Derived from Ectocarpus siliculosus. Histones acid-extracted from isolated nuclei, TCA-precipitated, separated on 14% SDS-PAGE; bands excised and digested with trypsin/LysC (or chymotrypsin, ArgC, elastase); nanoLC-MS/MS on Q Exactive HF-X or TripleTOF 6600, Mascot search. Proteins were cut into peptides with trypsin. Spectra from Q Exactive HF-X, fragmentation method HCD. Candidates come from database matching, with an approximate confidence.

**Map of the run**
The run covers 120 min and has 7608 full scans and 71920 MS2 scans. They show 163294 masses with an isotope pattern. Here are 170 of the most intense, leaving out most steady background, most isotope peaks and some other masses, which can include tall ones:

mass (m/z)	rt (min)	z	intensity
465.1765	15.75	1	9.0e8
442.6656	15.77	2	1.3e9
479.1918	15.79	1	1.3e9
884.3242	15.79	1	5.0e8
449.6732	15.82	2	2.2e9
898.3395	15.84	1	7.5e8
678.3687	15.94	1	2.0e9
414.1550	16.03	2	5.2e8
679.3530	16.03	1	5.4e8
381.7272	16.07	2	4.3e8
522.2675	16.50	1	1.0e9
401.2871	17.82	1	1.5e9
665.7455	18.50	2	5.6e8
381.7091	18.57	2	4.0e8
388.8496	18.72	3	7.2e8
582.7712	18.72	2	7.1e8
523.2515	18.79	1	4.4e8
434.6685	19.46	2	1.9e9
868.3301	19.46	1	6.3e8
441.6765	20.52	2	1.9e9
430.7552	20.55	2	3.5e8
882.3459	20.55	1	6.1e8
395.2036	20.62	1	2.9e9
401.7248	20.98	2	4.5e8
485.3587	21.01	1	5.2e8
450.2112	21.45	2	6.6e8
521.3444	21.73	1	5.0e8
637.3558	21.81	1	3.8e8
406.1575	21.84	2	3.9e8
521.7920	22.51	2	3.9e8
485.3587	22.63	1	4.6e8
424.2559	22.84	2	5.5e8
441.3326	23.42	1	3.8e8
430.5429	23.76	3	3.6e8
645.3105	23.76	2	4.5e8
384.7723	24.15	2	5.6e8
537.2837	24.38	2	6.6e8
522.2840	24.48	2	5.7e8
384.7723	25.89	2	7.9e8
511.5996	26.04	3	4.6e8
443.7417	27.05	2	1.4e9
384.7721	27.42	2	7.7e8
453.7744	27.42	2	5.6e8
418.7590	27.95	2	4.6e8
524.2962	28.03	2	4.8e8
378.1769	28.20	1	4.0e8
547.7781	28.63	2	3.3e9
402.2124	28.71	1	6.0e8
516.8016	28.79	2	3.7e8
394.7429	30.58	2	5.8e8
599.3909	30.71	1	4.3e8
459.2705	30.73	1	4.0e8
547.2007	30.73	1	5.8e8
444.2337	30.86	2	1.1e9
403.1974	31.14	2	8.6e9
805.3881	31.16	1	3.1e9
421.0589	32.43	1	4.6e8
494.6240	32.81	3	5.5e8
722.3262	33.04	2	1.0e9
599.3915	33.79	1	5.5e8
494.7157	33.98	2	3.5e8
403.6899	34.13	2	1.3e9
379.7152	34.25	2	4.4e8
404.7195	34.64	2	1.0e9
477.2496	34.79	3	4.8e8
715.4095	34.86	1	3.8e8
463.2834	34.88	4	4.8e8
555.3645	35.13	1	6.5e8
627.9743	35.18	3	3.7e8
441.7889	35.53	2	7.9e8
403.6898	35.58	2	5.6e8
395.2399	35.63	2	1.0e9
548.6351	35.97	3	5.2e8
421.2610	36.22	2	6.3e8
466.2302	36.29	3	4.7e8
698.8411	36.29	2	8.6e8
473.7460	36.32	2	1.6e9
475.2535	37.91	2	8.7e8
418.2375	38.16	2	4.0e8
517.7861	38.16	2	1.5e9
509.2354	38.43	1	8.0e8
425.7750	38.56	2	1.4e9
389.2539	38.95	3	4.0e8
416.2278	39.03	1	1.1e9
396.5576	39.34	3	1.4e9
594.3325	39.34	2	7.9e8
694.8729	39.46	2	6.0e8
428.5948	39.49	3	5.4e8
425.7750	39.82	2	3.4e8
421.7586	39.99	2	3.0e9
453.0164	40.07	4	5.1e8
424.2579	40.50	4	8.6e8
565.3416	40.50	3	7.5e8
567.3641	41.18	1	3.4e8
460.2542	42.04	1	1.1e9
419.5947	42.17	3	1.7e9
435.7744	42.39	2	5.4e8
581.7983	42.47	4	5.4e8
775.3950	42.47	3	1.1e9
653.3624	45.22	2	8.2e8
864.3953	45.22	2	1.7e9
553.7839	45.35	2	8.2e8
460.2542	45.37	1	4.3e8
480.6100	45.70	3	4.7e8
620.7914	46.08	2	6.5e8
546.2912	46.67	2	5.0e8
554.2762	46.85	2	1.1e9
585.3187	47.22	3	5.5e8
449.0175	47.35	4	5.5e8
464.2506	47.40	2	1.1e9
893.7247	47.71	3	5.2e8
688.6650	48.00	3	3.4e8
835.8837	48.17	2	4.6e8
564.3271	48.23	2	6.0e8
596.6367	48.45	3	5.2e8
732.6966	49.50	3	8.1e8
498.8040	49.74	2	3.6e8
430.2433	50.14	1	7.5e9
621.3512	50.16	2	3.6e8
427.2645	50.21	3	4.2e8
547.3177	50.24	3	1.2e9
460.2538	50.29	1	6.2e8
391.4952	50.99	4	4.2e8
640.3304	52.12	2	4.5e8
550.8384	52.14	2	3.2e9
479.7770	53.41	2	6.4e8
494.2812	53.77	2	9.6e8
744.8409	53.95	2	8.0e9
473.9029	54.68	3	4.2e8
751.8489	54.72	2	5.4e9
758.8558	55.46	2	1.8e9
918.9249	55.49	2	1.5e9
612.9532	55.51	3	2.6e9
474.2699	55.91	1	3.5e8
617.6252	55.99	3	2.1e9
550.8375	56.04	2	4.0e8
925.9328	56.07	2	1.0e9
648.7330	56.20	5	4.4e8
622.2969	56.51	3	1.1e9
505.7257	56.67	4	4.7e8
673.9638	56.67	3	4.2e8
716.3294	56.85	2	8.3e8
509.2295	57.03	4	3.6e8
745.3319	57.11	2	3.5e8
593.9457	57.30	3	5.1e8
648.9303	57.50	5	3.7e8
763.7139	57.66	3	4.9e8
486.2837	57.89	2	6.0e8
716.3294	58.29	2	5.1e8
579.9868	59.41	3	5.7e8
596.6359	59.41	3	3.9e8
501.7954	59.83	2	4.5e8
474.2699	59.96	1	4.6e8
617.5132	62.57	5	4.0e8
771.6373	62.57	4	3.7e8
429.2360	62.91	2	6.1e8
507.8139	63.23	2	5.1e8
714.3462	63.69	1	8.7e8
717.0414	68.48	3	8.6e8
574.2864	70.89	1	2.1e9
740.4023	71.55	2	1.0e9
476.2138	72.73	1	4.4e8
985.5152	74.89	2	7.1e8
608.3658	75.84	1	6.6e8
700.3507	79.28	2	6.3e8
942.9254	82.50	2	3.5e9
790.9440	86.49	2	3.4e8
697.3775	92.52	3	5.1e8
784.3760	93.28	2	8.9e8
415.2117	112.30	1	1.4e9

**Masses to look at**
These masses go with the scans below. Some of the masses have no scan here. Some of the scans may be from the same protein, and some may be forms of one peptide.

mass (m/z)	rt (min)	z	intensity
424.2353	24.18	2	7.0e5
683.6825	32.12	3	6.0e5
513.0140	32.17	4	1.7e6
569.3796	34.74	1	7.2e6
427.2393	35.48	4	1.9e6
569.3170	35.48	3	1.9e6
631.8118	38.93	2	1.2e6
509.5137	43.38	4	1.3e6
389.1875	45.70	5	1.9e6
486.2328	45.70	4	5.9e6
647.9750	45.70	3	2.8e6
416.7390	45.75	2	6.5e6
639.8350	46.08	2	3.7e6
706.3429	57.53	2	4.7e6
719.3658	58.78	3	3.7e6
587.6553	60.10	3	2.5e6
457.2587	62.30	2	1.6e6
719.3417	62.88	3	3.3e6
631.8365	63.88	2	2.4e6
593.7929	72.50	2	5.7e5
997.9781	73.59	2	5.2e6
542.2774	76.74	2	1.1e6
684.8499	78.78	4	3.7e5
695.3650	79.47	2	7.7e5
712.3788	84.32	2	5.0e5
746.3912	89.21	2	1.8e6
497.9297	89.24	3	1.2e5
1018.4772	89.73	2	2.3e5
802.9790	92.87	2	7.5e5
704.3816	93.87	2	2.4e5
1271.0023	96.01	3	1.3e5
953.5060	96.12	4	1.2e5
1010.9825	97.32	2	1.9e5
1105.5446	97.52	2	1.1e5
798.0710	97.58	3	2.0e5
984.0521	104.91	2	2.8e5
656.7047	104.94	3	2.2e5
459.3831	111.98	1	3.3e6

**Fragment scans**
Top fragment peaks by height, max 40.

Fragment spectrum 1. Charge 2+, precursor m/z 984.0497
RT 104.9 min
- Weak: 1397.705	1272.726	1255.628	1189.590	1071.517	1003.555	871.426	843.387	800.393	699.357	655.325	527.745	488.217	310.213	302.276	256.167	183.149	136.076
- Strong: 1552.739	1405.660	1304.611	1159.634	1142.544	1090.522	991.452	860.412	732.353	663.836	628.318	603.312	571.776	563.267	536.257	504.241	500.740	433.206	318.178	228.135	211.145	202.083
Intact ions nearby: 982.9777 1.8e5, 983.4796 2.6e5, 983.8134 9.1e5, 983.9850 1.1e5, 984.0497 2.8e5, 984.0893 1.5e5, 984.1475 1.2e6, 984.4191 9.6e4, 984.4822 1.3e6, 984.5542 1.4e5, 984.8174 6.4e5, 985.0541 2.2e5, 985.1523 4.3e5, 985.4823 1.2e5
Candidates:
- LNLPAWLGVGDALAAVASTK (60%)
Explained peaks:
1003.555	y11
1159.634	y13
1272.726	y14
228.135	b2

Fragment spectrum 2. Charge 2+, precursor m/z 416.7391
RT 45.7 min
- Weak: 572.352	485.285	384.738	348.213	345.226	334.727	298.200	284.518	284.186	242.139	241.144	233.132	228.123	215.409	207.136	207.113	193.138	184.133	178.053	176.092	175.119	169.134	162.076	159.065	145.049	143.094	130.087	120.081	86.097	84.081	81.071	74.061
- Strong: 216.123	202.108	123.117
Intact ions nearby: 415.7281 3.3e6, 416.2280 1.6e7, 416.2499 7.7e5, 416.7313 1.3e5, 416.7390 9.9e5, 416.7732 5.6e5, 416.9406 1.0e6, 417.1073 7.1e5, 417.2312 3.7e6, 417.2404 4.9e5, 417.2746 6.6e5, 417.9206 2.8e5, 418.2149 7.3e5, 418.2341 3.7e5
Candidates:
- M(ox)LGGILGR (35%)
Explained peaks:
175.119	y1
345.226	y3
572.352	y6
233.132	a2
384.738	precursor-CH4SO 2+
86.097	Imm-L/I

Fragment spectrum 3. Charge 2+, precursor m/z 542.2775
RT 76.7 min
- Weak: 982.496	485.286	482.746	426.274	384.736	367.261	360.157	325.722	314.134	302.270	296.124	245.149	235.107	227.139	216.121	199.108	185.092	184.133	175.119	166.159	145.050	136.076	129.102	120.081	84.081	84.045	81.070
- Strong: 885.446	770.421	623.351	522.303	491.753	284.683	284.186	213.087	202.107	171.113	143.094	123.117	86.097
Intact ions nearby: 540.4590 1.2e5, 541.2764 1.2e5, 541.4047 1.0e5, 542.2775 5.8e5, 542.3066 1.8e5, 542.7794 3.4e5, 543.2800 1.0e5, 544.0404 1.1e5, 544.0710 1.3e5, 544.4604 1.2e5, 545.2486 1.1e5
Candidates:
- TPDFTSLFR (99%)
Explained peaks:
175.119	y1
522.303	y4
623.351	y5
770.421	y6
885.446	y7
982.496	y8
491.753	y8 2+
199.108	b2
314.134	b3
482.746	y8-H2O 2+
296.124	b3-H2O
171.113	a2
185.092	int. PD-CO
213.087	int. PD
360.157	int. PDF
86.097	Imm-L/I
120.081	Imm-F

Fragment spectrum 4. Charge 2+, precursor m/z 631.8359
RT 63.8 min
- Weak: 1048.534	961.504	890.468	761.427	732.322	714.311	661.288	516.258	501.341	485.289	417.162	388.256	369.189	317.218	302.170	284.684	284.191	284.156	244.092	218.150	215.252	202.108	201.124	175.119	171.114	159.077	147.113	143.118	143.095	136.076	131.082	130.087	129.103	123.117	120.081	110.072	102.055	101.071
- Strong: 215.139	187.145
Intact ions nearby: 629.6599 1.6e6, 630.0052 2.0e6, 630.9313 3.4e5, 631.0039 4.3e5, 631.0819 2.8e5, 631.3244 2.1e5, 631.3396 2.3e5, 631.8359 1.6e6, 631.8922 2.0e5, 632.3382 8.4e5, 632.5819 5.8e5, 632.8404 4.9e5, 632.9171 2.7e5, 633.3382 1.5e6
Candidates:
- TLSAEEMLAVAK (99%)
Explained peaks:
147.113	y1
218.150	y2
317.218	y3
388.256	y4
501.341	y5
761.427	y7
890.468	y8
961.504	y9
1048.534	y10
215.139	b2
302.170	b3
129.103	y1-H2O
130.087	y1-NH3
201.124	y2-NH3
516.258	y10-NH3 2+
187.145	a2
131.082	int. SA-CO
143.118	int. AV-CO
159.077	int. SA
171.114	int. AV
417.162	int. SAEE
102.055	Imm-E

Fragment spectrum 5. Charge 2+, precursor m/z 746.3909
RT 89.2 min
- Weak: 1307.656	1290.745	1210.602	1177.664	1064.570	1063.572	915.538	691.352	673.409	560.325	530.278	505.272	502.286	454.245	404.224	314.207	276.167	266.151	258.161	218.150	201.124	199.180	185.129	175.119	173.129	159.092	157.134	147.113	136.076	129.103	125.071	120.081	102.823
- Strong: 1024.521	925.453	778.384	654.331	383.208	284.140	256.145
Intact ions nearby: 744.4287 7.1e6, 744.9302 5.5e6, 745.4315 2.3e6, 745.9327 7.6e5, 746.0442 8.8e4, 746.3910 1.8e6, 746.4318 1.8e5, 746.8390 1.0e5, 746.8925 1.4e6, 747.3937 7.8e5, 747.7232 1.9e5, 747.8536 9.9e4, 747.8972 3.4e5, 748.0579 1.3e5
Candidates:
- AIPWVFSWTQTR (99%)
Explained peaks:
175.119	y1
276.167	y2
404.224	y3
505.272	y4
691.352	y5
778.384	y6
925.453	y7
1024.521	y8
1210.602	y9
1307.656	y10
654.331	y10 2+
185.129	b2
157.134	a2
256.145	int. PW-CO
284.140	int. PW
383.208	int. PWV
530.278	int. PWVF
120.081	Imm-F
159.092	Imm-W

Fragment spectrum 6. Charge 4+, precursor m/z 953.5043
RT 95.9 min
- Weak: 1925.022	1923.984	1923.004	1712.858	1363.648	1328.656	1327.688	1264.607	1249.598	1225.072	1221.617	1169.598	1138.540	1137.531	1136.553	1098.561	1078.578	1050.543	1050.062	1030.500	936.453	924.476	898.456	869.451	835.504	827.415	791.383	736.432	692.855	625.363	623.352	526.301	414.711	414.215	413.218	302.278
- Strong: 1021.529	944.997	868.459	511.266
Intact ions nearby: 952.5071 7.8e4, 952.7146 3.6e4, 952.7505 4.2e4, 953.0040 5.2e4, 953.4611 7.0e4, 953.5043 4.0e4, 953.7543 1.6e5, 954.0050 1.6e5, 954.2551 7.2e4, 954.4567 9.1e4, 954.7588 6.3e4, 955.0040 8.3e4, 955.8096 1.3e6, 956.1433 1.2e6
Candidates:
- GLVLDEDRSLASAGGASLPLPPFAIVQDPPPPVTEER (90%)
Explained peaks:
827.415	y7
414.215	y7 2+
924.476	y8
1021.529	y9
511.266	y9 2+
1136.553	y10
1264.607	y11
944.997	y17 2+
1050.062	y19 2+
898.456	b8
1098.561	b10
1169.598	b11
1327.688	b13
692.855	b14 2+
1712.858	b18
1923.004	b20
791.383	b17-H2O 2+
1050.543	b22-NH3 2+
413.218	int. PPFA
526.301	int. PPFAI
623.352	int. PLPPFA
625.363	int. PPFAIV

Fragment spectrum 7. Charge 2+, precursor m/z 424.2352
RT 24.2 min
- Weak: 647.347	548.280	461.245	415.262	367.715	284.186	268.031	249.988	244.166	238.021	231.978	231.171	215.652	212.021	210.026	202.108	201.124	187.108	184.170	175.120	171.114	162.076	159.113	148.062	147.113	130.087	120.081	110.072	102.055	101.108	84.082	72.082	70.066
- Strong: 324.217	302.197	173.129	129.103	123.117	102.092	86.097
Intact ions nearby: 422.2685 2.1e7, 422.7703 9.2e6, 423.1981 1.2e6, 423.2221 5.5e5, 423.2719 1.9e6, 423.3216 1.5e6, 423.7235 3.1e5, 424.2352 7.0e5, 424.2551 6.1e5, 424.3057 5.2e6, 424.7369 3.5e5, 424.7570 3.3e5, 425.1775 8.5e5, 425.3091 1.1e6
Candidates:
- SLVSTGQR (98%)
Explained peaks:
175.120	y1
461.245	y4
548.280	y5
647.347	y6
201.124	b2
173.129	a2
72.082	Imm-V
86.097	Imm-L/I

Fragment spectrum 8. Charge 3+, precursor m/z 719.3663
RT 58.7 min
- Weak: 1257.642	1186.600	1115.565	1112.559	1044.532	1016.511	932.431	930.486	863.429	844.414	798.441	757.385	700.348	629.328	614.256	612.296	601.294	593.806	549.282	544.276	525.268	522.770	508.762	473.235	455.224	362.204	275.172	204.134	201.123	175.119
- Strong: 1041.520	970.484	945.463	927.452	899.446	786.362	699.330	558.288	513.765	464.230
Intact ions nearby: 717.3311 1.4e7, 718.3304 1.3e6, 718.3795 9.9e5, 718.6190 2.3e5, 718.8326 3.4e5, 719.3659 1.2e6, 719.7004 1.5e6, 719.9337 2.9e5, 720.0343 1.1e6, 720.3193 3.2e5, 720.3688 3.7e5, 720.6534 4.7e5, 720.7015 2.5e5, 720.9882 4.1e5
Candidates:
- VSREEVGSTVAAALSSSYSAGK (99%)
Explained peaks:
204.134	y2
275.172	y3
362.204	y4
525.268	y5
612.296	y6
699.330	y7
786.362	y8
899.446	y9
970.484	y10
1041.520	y11
1112.559	y12
601.294	b5
757.385	b7
844.414	b8
945.463	b9
473.235	b9 2+
1044.532	b10
522.770	b10 2+
1115.565	b11
558.288	b11 2+
1186.600	b12
593.806	b12 2+
1257.642	b13
629.328	b13 2+
455.224	b4-NH3
927.452	b9-H2O
464.230	b9-H2O 2+
513.765	b10-H2O 2+
549.282	b11-H2O 2+
201.123	int. TV

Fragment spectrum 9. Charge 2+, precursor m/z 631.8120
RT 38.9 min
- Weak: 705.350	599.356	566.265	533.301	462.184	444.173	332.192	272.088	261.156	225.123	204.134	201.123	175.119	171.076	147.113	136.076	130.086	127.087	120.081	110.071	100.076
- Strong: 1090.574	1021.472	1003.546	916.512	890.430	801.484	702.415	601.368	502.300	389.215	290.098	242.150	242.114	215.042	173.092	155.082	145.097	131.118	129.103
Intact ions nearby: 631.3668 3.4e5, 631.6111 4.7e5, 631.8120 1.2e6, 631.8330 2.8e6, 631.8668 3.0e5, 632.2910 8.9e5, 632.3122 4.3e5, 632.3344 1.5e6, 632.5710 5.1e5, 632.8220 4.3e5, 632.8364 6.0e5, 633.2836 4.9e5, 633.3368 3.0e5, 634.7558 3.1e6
Candidates:
- LQMGQGDTLSGR (90%)
Explained peaks:
175.119	y1
533.301	y5
705.350	y7
890.430	y9
1021.472	y10
242.150	b2
566.265	y11-H2O 2+
225.123	b2-NH3

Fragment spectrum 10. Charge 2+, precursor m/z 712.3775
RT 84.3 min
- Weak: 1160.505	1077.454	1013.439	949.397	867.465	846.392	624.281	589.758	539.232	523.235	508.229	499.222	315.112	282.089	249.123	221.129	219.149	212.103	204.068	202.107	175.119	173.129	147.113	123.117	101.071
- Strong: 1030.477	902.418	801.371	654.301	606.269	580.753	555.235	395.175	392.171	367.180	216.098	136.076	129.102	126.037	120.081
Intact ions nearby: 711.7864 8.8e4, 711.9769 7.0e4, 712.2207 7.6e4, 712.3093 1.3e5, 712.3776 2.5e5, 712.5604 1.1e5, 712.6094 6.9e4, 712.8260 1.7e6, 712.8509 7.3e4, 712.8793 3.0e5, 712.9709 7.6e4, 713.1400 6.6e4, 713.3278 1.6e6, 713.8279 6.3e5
Candidates:
- TNIDLFEM(ox)IIAK (90%)
Explained peaks:
147.113	y1
867.465	y7
216.098	b2
129.102	y1-H2O
120.081	Imm-F

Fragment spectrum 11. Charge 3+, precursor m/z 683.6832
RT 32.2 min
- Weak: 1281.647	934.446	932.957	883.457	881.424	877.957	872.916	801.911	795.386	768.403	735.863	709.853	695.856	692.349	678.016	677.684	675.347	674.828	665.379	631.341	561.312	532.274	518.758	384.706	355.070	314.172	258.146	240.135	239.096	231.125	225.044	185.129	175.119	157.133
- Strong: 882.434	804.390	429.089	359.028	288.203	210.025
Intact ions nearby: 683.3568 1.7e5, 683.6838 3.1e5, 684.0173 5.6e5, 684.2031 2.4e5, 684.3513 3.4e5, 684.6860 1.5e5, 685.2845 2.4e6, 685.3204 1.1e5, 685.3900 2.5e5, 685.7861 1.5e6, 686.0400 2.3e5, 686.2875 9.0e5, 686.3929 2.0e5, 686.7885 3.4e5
Candidates:
- AIEKHSGTETLNHVEDLR (99%)
Explained peaks:
175.119	y1
288.203	y2
532.274	y4
631.341	y5
768.403	y6
384.706	y6 2+
882.434	y7
692.349	y12 2+
735.863	y13 2+
804.390	y14 2+
932.957	y16 2+
185.129	b2
314.172	b3
1281.647	b12
709.853	b13 2+
881.424	b16 2+
795.386	y14-H2O 2+
561.312	b5-H2O
518.758	b10-H2O 2+
872.916	b16-NH3 2+
157.133	a2
677.684	precursor-H2O 3+
678.016	precursor-NH3 3+
240.135	int. EK-H2O
258.146	int. EK

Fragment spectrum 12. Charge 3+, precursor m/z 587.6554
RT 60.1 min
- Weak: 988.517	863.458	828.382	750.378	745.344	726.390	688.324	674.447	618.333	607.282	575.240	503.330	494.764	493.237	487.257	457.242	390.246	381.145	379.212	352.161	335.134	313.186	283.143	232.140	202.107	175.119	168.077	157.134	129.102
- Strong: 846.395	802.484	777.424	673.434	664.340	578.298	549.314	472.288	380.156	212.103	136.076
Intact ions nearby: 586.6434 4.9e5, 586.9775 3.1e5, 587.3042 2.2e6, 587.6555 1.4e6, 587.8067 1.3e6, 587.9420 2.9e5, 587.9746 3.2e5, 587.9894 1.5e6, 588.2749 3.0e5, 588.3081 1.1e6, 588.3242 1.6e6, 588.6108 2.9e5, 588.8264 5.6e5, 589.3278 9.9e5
Candidates:
- REDSSLGTIEGLLSRK (99%)
Explained peaks:
390.246	y3
503.330	y4
673.434	y6
802.484	y7
575.240	b5
688.324	b6
745.344	b7
846.395	b8
129.102	y1-H2O
828.382	b8-H2O

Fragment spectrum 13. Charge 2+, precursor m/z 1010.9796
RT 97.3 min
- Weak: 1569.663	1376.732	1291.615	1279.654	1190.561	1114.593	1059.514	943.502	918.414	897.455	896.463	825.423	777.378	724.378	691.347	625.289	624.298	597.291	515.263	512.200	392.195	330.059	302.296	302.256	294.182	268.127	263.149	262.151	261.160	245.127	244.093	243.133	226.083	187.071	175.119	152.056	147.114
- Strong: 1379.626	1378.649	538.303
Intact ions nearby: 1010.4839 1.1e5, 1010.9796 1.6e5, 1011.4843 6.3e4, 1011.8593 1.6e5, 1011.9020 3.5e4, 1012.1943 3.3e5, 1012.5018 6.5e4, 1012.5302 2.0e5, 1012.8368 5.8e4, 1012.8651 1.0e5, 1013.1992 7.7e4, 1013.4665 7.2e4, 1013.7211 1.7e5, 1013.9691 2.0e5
Candidates:
- EGVENLSTMYATWPFFK with an M+1 precursor (99%)
Explained peaks:
147.114	y1
294.182	y2
538.303	y4
724.378	y5
825.423	y6
896.463	y7
1059.514	y8
1190.561	y9
1291.615	y10
1378.649	y11
187.071	b2
268.127	b3-H2O
512.200	b5-NH3
624.298	b6-H2O
625.289	b6-NH3
226.083	int. EN-H2O
244.093	int. EN
245.127	int. PF
392.195	int. PFF

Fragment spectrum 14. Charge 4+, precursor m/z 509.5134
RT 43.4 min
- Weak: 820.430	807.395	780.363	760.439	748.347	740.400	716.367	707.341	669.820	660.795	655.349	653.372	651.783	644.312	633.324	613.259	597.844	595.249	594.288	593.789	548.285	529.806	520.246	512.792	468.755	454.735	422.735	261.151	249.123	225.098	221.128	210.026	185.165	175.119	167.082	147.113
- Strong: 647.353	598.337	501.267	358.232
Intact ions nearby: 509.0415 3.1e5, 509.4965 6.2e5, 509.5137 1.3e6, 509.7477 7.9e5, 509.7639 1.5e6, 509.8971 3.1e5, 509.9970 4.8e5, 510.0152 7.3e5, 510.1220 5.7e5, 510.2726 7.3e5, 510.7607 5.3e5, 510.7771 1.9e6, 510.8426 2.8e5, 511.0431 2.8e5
Candidates:
- HSGTETLNHVEDLRSLAR (90%)
Explained peaks:
175.119	y1
358.232	y6 2+
529.806	y9 2+
598.337	y10 2+
655.349	y11 2+
633.324	y17 3+
225.098	b2
613.259	b6
660.795	b12 2+
595.249	b6-H2O
651.783	b12-H2O 2+

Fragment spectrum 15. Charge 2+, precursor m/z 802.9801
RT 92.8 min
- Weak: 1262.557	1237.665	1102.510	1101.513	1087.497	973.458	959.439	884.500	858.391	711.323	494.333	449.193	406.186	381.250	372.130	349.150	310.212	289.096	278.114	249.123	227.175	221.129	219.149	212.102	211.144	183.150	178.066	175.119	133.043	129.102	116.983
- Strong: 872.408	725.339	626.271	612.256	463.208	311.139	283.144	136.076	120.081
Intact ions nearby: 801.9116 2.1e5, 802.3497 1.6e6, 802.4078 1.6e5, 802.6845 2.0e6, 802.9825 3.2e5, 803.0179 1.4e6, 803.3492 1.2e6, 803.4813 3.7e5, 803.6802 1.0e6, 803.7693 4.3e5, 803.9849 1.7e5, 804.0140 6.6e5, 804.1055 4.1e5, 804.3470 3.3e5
Candidates:
- IPIVALNPGGILNWK (55%)
Explained peaks:
884.500	y8
211.144	b2
494.333	b5
129.102	y1-H2O
183.150	a2

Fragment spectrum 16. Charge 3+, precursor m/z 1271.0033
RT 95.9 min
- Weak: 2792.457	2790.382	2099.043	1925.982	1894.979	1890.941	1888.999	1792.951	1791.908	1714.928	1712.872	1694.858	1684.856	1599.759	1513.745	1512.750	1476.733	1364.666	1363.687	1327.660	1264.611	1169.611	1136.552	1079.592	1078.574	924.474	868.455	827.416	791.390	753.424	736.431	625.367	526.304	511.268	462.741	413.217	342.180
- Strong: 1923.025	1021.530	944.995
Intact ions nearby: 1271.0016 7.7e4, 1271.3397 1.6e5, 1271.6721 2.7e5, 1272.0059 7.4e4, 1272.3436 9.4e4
Same neutral mass as scan 6, in a different charge state and at about the same time. Shared peaks include scan 6's b20, y7, y8, y9, y9 2+, y10, y11 and y17 2+.
Candidates:
- GLVLDEDRSLASAGGASLPLPPFAIVQDPPPPVTEER (90%)
Explained peaks:
827.416	y7
924.474	y8
462.741	y8 2+
1021.530	y9
511.268	y9 2+
1136.552	y10
1264.611	y11
1363.687	y12
1694.858	y15
1791.908	y16
1888.999	y17
944.995	y17 2+
1169.611	b11
1327.660	b13
1512.750	b16
1712.872	b18
1923.025	b20
791.390	b17-H2O 2+
342.180	int. PPF
413.217	int. PPFA
625.367	int. PPFAIV
1513.745	b16 isotope

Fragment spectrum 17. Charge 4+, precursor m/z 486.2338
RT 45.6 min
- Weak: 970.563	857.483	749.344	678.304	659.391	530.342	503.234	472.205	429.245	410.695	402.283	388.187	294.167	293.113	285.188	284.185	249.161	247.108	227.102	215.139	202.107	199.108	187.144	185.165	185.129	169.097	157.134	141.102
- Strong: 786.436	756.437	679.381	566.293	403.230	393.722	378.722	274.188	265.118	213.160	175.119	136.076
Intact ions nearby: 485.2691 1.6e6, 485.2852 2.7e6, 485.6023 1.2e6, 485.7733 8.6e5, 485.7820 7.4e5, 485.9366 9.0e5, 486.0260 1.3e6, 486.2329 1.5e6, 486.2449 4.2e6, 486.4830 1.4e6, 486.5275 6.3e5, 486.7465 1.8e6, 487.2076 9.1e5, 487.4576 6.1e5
Candidates:
- AFSHFFSLANAADNHHR (90%)
Explained peaks:
175.119	y1
678.304	y5
749.344	y6
410.695	y7 2+
503.234	y9 2+
294.167	y2-H2O

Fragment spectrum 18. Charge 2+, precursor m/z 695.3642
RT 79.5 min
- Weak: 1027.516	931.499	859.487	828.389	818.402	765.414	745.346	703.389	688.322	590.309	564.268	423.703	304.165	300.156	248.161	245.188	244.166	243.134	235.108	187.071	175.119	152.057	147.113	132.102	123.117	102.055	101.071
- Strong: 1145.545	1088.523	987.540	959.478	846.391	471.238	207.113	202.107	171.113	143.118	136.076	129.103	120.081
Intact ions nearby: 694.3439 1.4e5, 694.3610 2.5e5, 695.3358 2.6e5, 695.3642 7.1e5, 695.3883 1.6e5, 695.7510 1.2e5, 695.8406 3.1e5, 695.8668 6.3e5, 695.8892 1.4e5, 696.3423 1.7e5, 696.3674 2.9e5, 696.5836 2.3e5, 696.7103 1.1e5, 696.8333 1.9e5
Against scan 12, the neutral mass is about 371.23 Da lighter. Recurring here: scan 12's b6, b7 and b8. Shifted by that mass: that scan's y4 to 132.102 (y1 here).
Candidates:
- REDSSLGTIEGLL (99%)
Explained peaks:
132.102	y1
245.188	y2
688.322	b6
745.346	b7
846.391	b8
423.703	b8 2+
959.478	b9
1088.523	b10
1145.545	b11
828.389	b8-H2O
471.238	b9-H2O 2+
564.268	b11-H2O 2+
818.402	a8
300.156	int. IEG
102.055	Imm-E

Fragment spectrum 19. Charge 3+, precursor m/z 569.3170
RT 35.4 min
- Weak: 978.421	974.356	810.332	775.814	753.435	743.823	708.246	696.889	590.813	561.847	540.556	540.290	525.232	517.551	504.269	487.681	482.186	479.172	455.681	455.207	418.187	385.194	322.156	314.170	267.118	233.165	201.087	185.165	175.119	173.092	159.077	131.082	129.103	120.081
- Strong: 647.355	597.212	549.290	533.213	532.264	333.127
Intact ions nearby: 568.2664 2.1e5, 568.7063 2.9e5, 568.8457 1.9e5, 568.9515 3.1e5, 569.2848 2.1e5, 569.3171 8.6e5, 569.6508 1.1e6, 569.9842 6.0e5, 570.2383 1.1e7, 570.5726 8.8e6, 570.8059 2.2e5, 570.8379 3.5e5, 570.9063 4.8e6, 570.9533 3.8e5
Candidates:
- AELVLTAHPTEVNRR (90%)
Explained peaks:
175.119	y1
540.290	y9 2+
590.813	y10 2+
647.355	y11 2+
696.889	y12 2+
753.435	y13 2+
201.087	b2
314.170	b3
173.092	a2

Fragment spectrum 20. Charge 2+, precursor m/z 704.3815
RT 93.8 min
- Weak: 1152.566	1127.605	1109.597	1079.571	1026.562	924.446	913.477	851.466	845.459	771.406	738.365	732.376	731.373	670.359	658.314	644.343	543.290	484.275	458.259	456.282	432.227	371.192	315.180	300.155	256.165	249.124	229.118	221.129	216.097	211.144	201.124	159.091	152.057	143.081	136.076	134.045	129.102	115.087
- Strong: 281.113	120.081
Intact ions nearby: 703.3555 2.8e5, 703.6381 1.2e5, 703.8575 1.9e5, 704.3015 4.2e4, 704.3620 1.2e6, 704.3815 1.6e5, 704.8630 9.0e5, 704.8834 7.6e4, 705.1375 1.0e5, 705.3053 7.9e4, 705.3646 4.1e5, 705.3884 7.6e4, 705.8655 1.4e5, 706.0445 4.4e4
Candidates:
- TNIDLFEMIIAK (90%)
Explained peaks:
851.466	y7
1079.571	y9
216.097	b2
129.102	y1-H2O
201.124	y2-NH3
120.081	Imm-F

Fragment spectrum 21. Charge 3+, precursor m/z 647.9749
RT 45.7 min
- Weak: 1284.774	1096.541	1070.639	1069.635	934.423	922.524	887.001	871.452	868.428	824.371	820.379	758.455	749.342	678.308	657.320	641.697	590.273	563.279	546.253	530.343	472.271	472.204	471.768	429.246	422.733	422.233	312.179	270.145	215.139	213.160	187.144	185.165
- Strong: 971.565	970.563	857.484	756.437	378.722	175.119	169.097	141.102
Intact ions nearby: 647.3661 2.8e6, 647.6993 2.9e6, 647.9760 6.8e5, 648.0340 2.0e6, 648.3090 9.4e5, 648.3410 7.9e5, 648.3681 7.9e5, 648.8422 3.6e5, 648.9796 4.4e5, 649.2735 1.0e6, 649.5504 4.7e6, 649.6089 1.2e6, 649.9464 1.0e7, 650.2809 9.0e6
Same neutral mass as scan 17, in a different charge state and at about the same time. Recurring here: scan 17's y1, y5 and y6.
Candidates:
- AFSHFFSLANAADNHHR (99%)
Explained peaks:
175.119	y1
312.179	y2
563.279	y4
678.308	y5
749.342	y6
820.379	y7
934.423	y8
590.273	b5
824.371	b7
546.253	y4-NH3

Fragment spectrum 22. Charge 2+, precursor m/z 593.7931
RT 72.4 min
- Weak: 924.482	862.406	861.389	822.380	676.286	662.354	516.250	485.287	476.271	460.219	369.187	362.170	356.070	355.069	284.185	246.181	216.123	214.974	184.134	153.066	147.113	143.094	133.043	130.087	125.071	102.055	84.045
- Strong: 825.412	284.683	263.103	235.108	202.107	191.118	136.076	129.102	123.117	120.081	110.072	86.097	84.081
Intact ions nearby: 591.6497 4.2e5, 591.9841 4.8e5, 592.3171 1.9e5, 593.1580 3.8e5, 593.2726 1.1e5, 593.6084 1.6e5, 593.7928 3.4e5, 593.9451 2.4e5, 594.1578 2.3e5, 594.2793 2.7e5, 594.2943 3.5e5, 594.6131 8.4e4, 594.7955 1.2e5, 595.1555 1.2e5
Candidates:
- DFVYWTEVK (99%)
Explained peaks:
147.113	y1
246.181	y2
476.271	y4
662.354	y5
825.412	y6
924.482	y7
263.103	b2
362.170	b3
129.102	y1-H2O
130.087	y1-NH3
235.108	a2
84.045	Imm-E-H2O
84.081	Imm-K-NH3
102.055	Imm-E
120.081	Imm-F
136.076	Imm-Y

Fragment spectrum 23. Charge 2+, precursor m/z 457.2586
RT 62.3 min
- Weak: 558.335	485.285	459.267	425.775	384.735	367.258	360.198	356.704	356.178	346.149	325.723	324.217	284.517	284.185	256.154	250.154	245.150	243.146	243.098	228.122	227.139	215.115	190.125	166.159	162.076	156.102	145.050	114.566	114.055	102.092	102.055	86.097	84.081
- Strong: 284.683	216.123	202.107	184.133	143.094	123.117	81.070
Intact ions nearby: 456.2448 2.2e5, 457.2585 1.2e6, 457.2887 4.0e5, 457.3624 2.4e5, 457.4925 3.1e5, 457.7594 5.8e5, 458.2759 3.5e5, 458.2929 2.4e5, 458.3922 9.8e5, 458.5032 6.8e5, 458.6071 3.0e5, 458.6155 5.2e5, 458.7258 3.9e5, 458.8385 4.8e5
Candidates:
- (ac)-AELVVGQR (90%)
Explained peaks:
360.198	y3
459.267	y4
558.335	y5
114.055	b1
243.098	b2
356.178	b3
86.097	Imm-L/I
102.055	Imm-E

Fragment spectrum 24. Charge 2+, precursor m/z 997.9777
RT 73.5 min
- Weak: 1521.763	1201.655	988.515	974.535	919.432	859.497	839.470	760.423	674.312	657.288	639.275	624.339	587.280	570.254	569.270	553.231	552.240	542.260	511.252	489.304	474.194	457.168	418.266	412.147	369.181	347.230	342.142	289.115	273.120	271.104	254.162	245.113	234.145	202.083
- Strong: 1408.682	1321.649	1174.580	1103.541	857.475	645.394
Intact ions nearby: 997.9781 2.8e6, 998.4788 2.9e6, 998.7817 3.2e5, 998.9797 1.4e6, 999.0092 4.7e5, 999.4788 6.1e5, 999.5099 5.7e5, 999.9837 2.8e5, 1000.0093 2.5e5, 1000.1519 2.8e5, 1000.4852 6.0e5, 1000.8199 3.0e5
Candidates: no peptide assigned

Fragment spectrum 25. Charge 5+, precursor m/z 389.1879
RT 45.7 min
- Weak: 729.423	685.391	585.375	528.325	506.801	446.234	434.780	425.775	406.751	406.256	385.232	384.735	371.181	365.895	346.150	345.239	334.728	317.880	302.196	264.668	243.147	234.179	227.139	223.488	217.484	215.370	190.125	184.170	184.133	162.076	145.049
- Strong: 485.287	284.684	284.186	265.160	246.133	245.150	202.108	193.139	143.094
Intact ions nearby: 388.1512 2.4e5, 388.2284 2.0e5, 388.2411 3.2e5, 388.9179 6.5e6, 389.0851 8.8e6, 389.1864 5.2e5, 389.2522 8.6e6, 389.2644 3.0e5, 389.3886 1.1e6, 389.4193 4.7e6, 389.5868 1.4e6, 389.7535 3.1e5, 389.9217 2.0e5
Candidates:
- AFSHFFSLANAADNHHR (60%)
Explained peaks: no ion series assigned

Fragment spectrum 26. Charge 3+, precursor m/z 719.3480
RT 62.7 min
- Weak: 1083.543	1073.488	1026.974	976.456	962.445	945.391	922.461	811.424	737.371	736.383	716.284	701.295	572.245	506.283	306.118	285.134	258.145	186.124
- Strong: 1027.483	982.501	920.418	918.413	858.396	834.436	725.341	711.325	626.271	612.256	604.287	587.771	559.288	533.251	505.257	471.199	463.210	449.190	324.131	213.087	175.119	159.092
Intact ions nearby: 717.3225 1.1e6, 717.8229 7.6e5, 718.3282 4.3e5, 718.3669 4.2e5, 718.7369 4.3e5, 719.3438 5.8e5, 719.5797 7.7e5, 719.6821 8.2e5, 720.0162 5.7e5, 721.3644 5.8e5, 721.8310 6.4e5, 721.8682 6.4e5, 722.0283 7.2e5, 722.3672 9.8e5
Candidates:
- RDEAEDATGKTPDFTSLFR (90%)
Explained peaks:
175.119	y1
982.501	y8
1083.543	y9
716.284	b6
945.391	b9
1073.488	b10
587.771	b11 2+

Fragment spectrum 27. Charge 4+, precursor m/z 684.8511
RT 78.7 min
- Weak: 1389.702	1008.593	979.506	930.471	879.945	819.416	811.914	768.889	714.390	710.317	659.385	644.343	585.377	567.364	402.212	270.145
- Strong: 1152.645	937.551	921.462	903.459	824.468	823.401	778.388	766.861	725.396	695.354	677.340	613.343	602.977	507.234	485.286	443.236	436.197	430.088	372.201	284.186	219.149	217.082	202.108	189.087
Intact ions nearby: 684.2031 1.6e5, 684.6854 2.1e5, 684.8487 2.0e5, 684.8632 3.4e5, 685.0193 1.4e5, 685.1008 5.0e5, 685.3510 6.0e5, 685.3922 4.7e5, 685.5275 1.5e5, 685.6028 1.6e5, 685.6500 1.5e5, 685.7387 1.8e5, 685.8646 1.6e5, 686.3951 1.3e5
Candidates:
- FGSPAEEQHLHDALILTVTGIAGGM(ox)R (90%)
Explained peaks:
436.197	y4
507.234	y5
677.340	y7
778.388	y8
659.385	y13 2+
710.317	b13 2+
766.861	b14 2+
823.401	b15 2+
879.945	b16 2+
930.471	b17 2+
372.201	y4-CH4SO
443.236	y5-CH4SO
613.343	y7-CH4SO
714.390	y8-CH4SO
921.462	b17-H2O 2+

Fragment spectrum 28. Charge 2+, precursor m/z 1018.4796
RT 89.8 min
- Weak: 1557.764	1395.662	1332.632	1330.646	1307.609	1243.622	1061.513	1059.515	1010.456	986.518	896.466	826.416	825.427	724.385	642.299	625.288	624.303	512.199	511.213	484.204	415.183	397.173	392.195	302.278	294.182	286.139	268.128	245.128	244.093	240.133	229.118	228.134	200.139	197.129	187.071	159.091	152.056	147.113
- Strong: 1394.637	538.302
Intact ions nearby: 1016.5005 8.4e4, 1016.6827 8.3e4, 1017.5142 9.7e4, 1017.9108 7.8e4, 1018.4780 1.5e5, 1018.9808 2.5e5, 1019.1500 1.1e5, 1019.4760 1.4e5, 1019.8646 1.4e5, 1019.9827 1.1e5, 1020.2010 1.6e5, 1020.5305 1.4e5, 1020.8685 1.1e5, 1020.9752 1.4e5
Candidates:
- EGVENLSTM(ox)YATWPFFK (99%)
Explained peaks:
147.113	y1
294.182	y2
538.302	y4
724.385	y5
825.427	y6
896.466	y7
1059.515	y8
1307.609	y10
1394.637	y11
187.071	b2
286.139	b3
415.183	b4
642.299	b6
1243.622	y10-CH4SO
1330.646	y11-CH4SO
1557.764	y13-CH4SO
268.128	b3-H2O
397.173	b4-H2O
511.213	b5-H2O
512.199	b5-NH3
624.303	b6-H2O
625.288	b6-NH3
200.139	int. NL-CO
228.134	int. NL
229.118	int. VE
244.093	int. EN
245.128	int. PF
392.195	int. PFF
159.091	Imm-W

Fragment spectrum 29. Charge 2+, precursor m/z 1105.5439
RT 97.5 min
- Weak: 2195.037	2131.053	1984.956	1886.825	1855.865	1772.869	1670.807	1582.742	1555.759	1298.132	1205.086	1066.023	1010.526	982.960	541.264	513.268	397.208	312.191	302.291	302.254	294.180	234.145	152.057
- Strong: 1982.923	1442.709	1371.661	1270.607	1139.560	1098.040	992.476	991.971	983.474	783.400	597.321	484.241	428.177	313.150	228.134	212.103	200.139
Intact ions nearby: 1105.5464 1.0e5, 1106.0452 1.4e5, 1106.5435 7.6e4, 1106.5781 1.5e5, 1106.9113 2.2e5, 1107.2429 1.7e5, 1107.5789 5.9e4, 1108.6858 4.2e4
Candidates:
- NIPNTDLATMENLWLSYSK (99%)
Explained peaks:
234.145	y2
397.208	y3
484.241	y4
597.321	y5
783.400	y6
1010.526	y8
1139.560	y9
1270.607	y10
1371.661	y11
1442.709	y12
1555.759	y13
1670.807	y14
1982.923	y17
991.971	y17 2+
228.134	b2
982.960	y17-H2O 2+
983.474	y17-NH3 2+
200.139	a2
212.103	int. PN
313.150	int. PNT
428.177	int. PNTD
541.264	int. PNTDL
992.476	y17 2+ isotope

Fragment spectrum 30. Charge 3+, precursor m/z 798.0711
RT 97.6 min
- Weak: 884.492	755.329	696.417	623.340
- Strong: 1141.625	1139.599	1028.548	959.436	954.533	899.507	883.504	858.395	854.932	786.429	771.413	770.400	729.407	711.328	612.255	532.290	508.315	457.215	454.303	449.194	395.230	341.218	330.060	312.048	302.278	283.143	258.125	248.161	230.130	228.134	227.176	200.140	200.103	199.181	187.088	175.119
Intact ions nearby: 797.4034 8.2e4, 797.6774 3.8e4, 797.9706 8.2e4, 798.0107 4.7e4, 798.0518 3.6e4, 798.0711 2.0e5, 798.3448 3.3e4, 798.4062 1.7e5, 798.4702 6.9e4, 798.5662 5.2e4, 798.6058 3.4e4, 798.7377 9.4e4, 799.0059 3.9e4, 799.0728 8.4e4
Candidates:
- AWAQINPGATNEGQAIFDLFTK (99%)
Explained peaks:
248.161	y2
395.230	y3
508.315	y4
623.340	y5
770.400	y6
883.504	y7
954.533	y8
1139.599	y10
854.932	y16 2+
258.125	b2
457.215	b4
230.130	a2
Apparently also in the isolation window: IINILELGPSWALR (2+, m/z 797.97): y1 175.119, b2 227.176, b3 341.218, b4 454.303, y6 729.407, y7 786.429, y8 899.507, y9 1028.548

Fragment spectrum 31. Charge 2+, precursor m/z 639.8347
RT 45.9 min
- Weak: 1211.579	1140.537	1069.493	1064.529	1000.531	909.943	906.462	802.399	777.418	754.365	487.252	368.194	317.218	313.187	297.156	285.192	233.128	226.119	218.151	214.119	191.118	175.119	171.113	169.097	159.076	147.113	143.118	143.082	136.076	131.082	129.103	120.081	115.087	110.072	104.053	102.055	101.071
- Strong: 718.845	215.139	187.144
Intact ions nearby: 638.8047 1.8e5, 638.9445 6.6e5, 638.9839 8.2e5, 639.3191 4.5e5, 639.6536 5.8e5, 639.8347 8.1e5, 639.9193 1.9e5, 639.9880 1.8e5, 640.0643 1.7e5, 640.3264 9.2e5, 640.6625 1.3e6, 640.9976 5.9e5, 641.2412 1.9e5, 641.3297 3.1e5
Relative to scan 4, the neutral mass is about 16.00 Da heavier. Shared peaks include that scan's b2, y1, y2 and y3. Moved by the same mass: that scan's y7 to 777.418, y8 to 906.462, y10 to 1064.529.
Candidates:
- TLSAEEM(ox)LAVAK (99%)
Explained peaks:
147.113	y1
218.151	y2
317.218	y3
777.418	y7
906.462	y8
1064.529	y10
215.139	b2
129.103	y1-H2O
1000.531	y10-CH4SO
187.144	a2
102.055	Imm-E
104.053	Imm-M
Apparently also in the isolation window: AAAVVAPQAATNDEFKGMK (3+, m/z 640.33): b2 143.082, b3 214.119, b4 313.187, y9 1069.493, y10 1140.537, y11 1211.579

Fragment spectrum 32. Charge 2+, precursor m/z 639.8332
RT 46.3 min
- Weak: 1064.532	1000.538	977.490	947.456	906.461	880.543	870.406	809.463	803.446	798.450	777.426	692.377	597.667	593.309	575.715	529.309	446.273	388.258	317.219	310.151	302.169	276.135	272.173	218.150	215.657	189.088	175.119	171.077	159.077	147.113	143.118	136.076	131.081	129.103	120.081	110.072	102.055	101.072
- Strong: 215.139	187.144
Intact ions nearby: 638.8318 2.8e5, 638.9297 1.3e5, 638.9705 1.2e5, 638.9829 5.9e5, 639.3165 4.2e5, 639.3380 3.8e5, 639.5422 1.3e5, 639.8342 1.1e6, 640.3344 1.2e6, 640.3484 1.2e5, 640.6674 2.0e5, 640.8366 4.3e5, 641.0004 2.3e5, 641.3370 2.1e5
The same precursor as scan 31 and at about the same time. Shared peaks include that scan's b2, y1, y2, y3, y7, y8 and y10.
Candidates:
- TLSAEEM(ox)LAVAK (99%)
Explained peaks:
147.113	y1
218.150	y2
317.219	y3
388.258	y4
777.426	y7
906.461	y8
977.490	y9
1064.532	y10
215.139	b2
302.169	b3
129.103	y1-H2O
1000.538	y10-CH4SO
187.144	a2
131.081	int. SA-CO
159.077	int. SA
102.055	Imm-E
Apparently also in the isolation window: LNRLPSAGVGDM(ox)VM(ox)ATVR (3+, m/z 640.33): y1 175.119, y4 446.273, y5 593.309, y6 692.377, b8 809.463

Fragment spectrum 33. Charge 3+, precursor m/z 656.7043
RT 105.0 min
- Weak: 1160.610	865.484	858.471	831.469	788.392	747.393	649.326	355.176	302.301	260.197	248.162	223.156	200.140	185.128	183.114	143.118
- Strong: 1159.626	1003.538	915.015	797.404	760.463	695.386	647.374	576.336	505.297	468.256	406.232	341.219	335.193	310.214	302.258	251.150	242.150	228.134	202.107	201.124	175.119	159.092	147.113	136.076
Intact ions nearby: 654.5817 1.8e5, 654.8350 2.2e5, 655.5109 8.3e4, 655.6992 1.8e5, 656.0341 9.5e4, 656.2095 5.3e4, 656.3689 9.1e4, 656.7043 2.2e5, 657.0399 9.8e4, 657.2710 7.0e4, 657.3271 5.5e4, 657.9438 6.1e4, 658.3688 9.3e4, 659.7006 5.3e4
Candidates:
- LNLPAWLGVGDALAAVASTK with an M+1 precursor (99%)
Explained peaks:
147.113	y1
248.162	y2
335.193	y3
406.232	y4
505.297	y5
576.336	y6
647.374	y7
760.463	y8
1003.538	y11
1159.626	y13
228.134	b2
341.219	b3
695.386	b6
865.484	b8
159.092	y3-H2O 2+
200.140	a2
185.128	int. AL
242.150	int. AAV
355.176	int. PAW

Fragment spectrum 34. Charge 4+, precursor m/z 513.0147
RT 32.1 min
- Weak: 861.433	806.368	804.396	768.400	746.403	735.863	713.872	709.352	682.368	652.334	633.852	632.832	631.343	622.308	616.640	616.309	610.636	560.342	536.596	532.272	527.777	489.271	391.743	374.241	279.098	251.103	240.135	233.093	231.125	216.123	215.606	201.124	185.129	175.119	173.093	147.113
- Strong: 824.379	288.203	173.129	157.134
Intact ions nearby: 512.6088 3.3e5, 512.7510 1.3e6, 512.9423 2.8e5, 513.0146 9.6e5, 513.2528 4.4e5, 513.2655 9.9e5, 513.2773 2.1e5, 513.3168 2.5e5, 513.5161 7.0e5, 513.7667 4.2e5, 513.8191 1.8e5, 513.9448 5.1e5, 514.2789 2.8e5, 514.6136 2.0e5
Same neutral mass as scan 11, in a different charge state and at about the same time. Recurring here: that scan's b2, y1, y2, y4, y5, y6, y13 2+ and y14 2+.
Candidates:
- AIEKHSGTETLNHVEDLR (90%)
Explained peaks:
175.119	y1
288.203	y2
532.272	y4
631.343	y5
768.400	y6
735.863	y13 2+
804.396	y14 2+
536.596	y14 3+
622.308	y16 3+
185.129	b2
157.134	a2

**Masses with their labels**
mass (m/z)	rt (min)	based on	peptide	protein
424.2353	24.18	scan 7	SLVSTGQR	PPC
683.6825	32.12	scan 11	AIEKHSGTETLNHVEDLR	PPC
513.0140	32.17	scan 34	AIEKHSGTETLNHVEDLR	PPC
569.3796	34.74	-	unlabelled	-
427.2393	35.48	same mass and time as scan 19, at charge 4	AELVLTAHPTEVNRR	PPC
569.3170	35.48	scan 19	AELVLTAHPTEVNRR	PPC
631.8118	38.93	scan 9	LQMGQGDTLSGR	NADH:ubiquinone oxidoreductase complex I (D8LEE1)
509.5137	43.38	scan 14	HSGTETLNHVEDLRSLAR	PPC
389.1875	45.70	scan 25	AFSHFFSLANAADNHHR (uncertain)	PPC, if the peptide is right
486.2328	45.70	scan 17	AFSHFFSLANAADNHHR	PPC
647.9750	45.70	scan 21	AFSHFFSLANAADNHHR	PPC
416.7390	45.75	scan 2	M(ox)LGGILGR (only a guess)	PPC, if the peptide is right
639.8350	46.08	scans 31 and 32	TLSAEEM(ox)LAVAK	PPC
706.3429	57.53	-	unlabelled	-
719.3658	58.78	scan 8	VSREEVGSTVAAALSSSYSAGK	NADH:ubiquinone oxidoreductase complex I (D8LEE1)
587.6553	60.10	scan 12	REDSSLGTIEGLLSRK	PPC
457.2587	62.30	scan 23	(ac)-AELVVGQR	LSm12
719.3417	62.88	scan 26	RDEAEDATGKTPDFTSLFR	NADH:ubiquinone oxidoreductase complex I (D8LEE1)
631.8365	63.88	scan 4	TLSAEEMLAVAK	PPC
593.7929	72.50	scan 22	DFVYWTEVK	GUN4
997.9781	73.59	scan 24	unlabelled	-
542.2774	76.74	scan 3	TPDFTSLFR	NADH:ubiquinone oxidoreductase complex I (D8LEE1)
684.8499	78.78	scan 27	FGSPAEEQHLHDALILTVTGIAGGM(ox)R	PPC
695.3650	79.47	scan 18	REDSSLGTIEGLL	PPC
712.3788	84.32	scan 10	TNIDLFEM(ox)IIAK	PPC
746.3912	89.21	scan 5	AIPWVFSWTQTR	PPC
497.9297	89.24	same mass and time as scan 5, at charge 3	AIPWVFSWTQTR	PPC
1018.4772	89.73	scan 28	EGVENLSTM(ox)YATWPFFK	PPC
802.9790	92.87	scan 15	IPIVALNPGGILNWK (uncertain)	NADH:ubiquinone oxidoreductase complex I (D8LEE1), if the peptide is right
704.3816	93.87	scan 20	TNIDLFEMIIAK	PPC
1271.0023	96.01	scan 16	GLVLDEDRSLASAGGASLPLPPFAIVQDPPPPVTEER	NADH:ubiquinone oxidoreductase complex I (D8LEE1)
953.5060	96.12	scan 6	GLVLDEDRSLASAGGASLPLPPFAIVQDPPPPVTEER	NADH:ubiquinone oxidoreductase complex I (D8LEE1)
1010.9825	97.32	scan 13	EGVENLSTMYATWPFFK with an M+1 precursor	PPC
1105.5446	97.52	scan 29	NIPNTDLATMENLWLSYSK	GUN4
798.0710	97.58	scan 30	AWAQINPGATNEGQAIFDLFTK	LSm12
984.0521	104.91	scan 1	LNLPAWLGVGDALAAVASTK (uncertain)	PPC, if the peptide is right
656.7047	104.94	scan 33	LNLPAWLGVGDALAAVASTK with an M+1 precursor	PPC
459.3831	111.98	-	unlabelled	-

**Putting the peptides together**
- Scans 3, 6, 8, 9, 16 and 26: 5 peptides of NADH:ubiquinone oxidoreductase complex I (Esi_0013_0187, D8LEE1). These scans cover residues 488-521 and 527-582 of its 603 residues. Scan 15 may belong here too.
- Scans 4, 5, 7, 10, 11, 12, 13, 14, 17, 18, 19, 20, 21, 27, 28, 31, 32, 33 and 34: 13 peptides of phosphoenolpyruvate carboxylase (PPC, D8LTN1). These scans cover residues 66-87, 105-133, 152-167, 183-197, 420-427, 778-838 and 921-946 of its 949 residues. Scans 1, 2 and 25 may belong here too.
- Scans 22 and 29: 2 peptides of Tetrapyrrole-binding protein (GUN4, D7FZN6). These scans cover residues 140-167 of its 219 residues.
- Scans 23 and 30: 2 peptides of Novel Sm-like protein with long N-and C-terminal domains (LSm12, D7G4D1). These scans cover residues 2-9 and 96-117 of its 175 residues.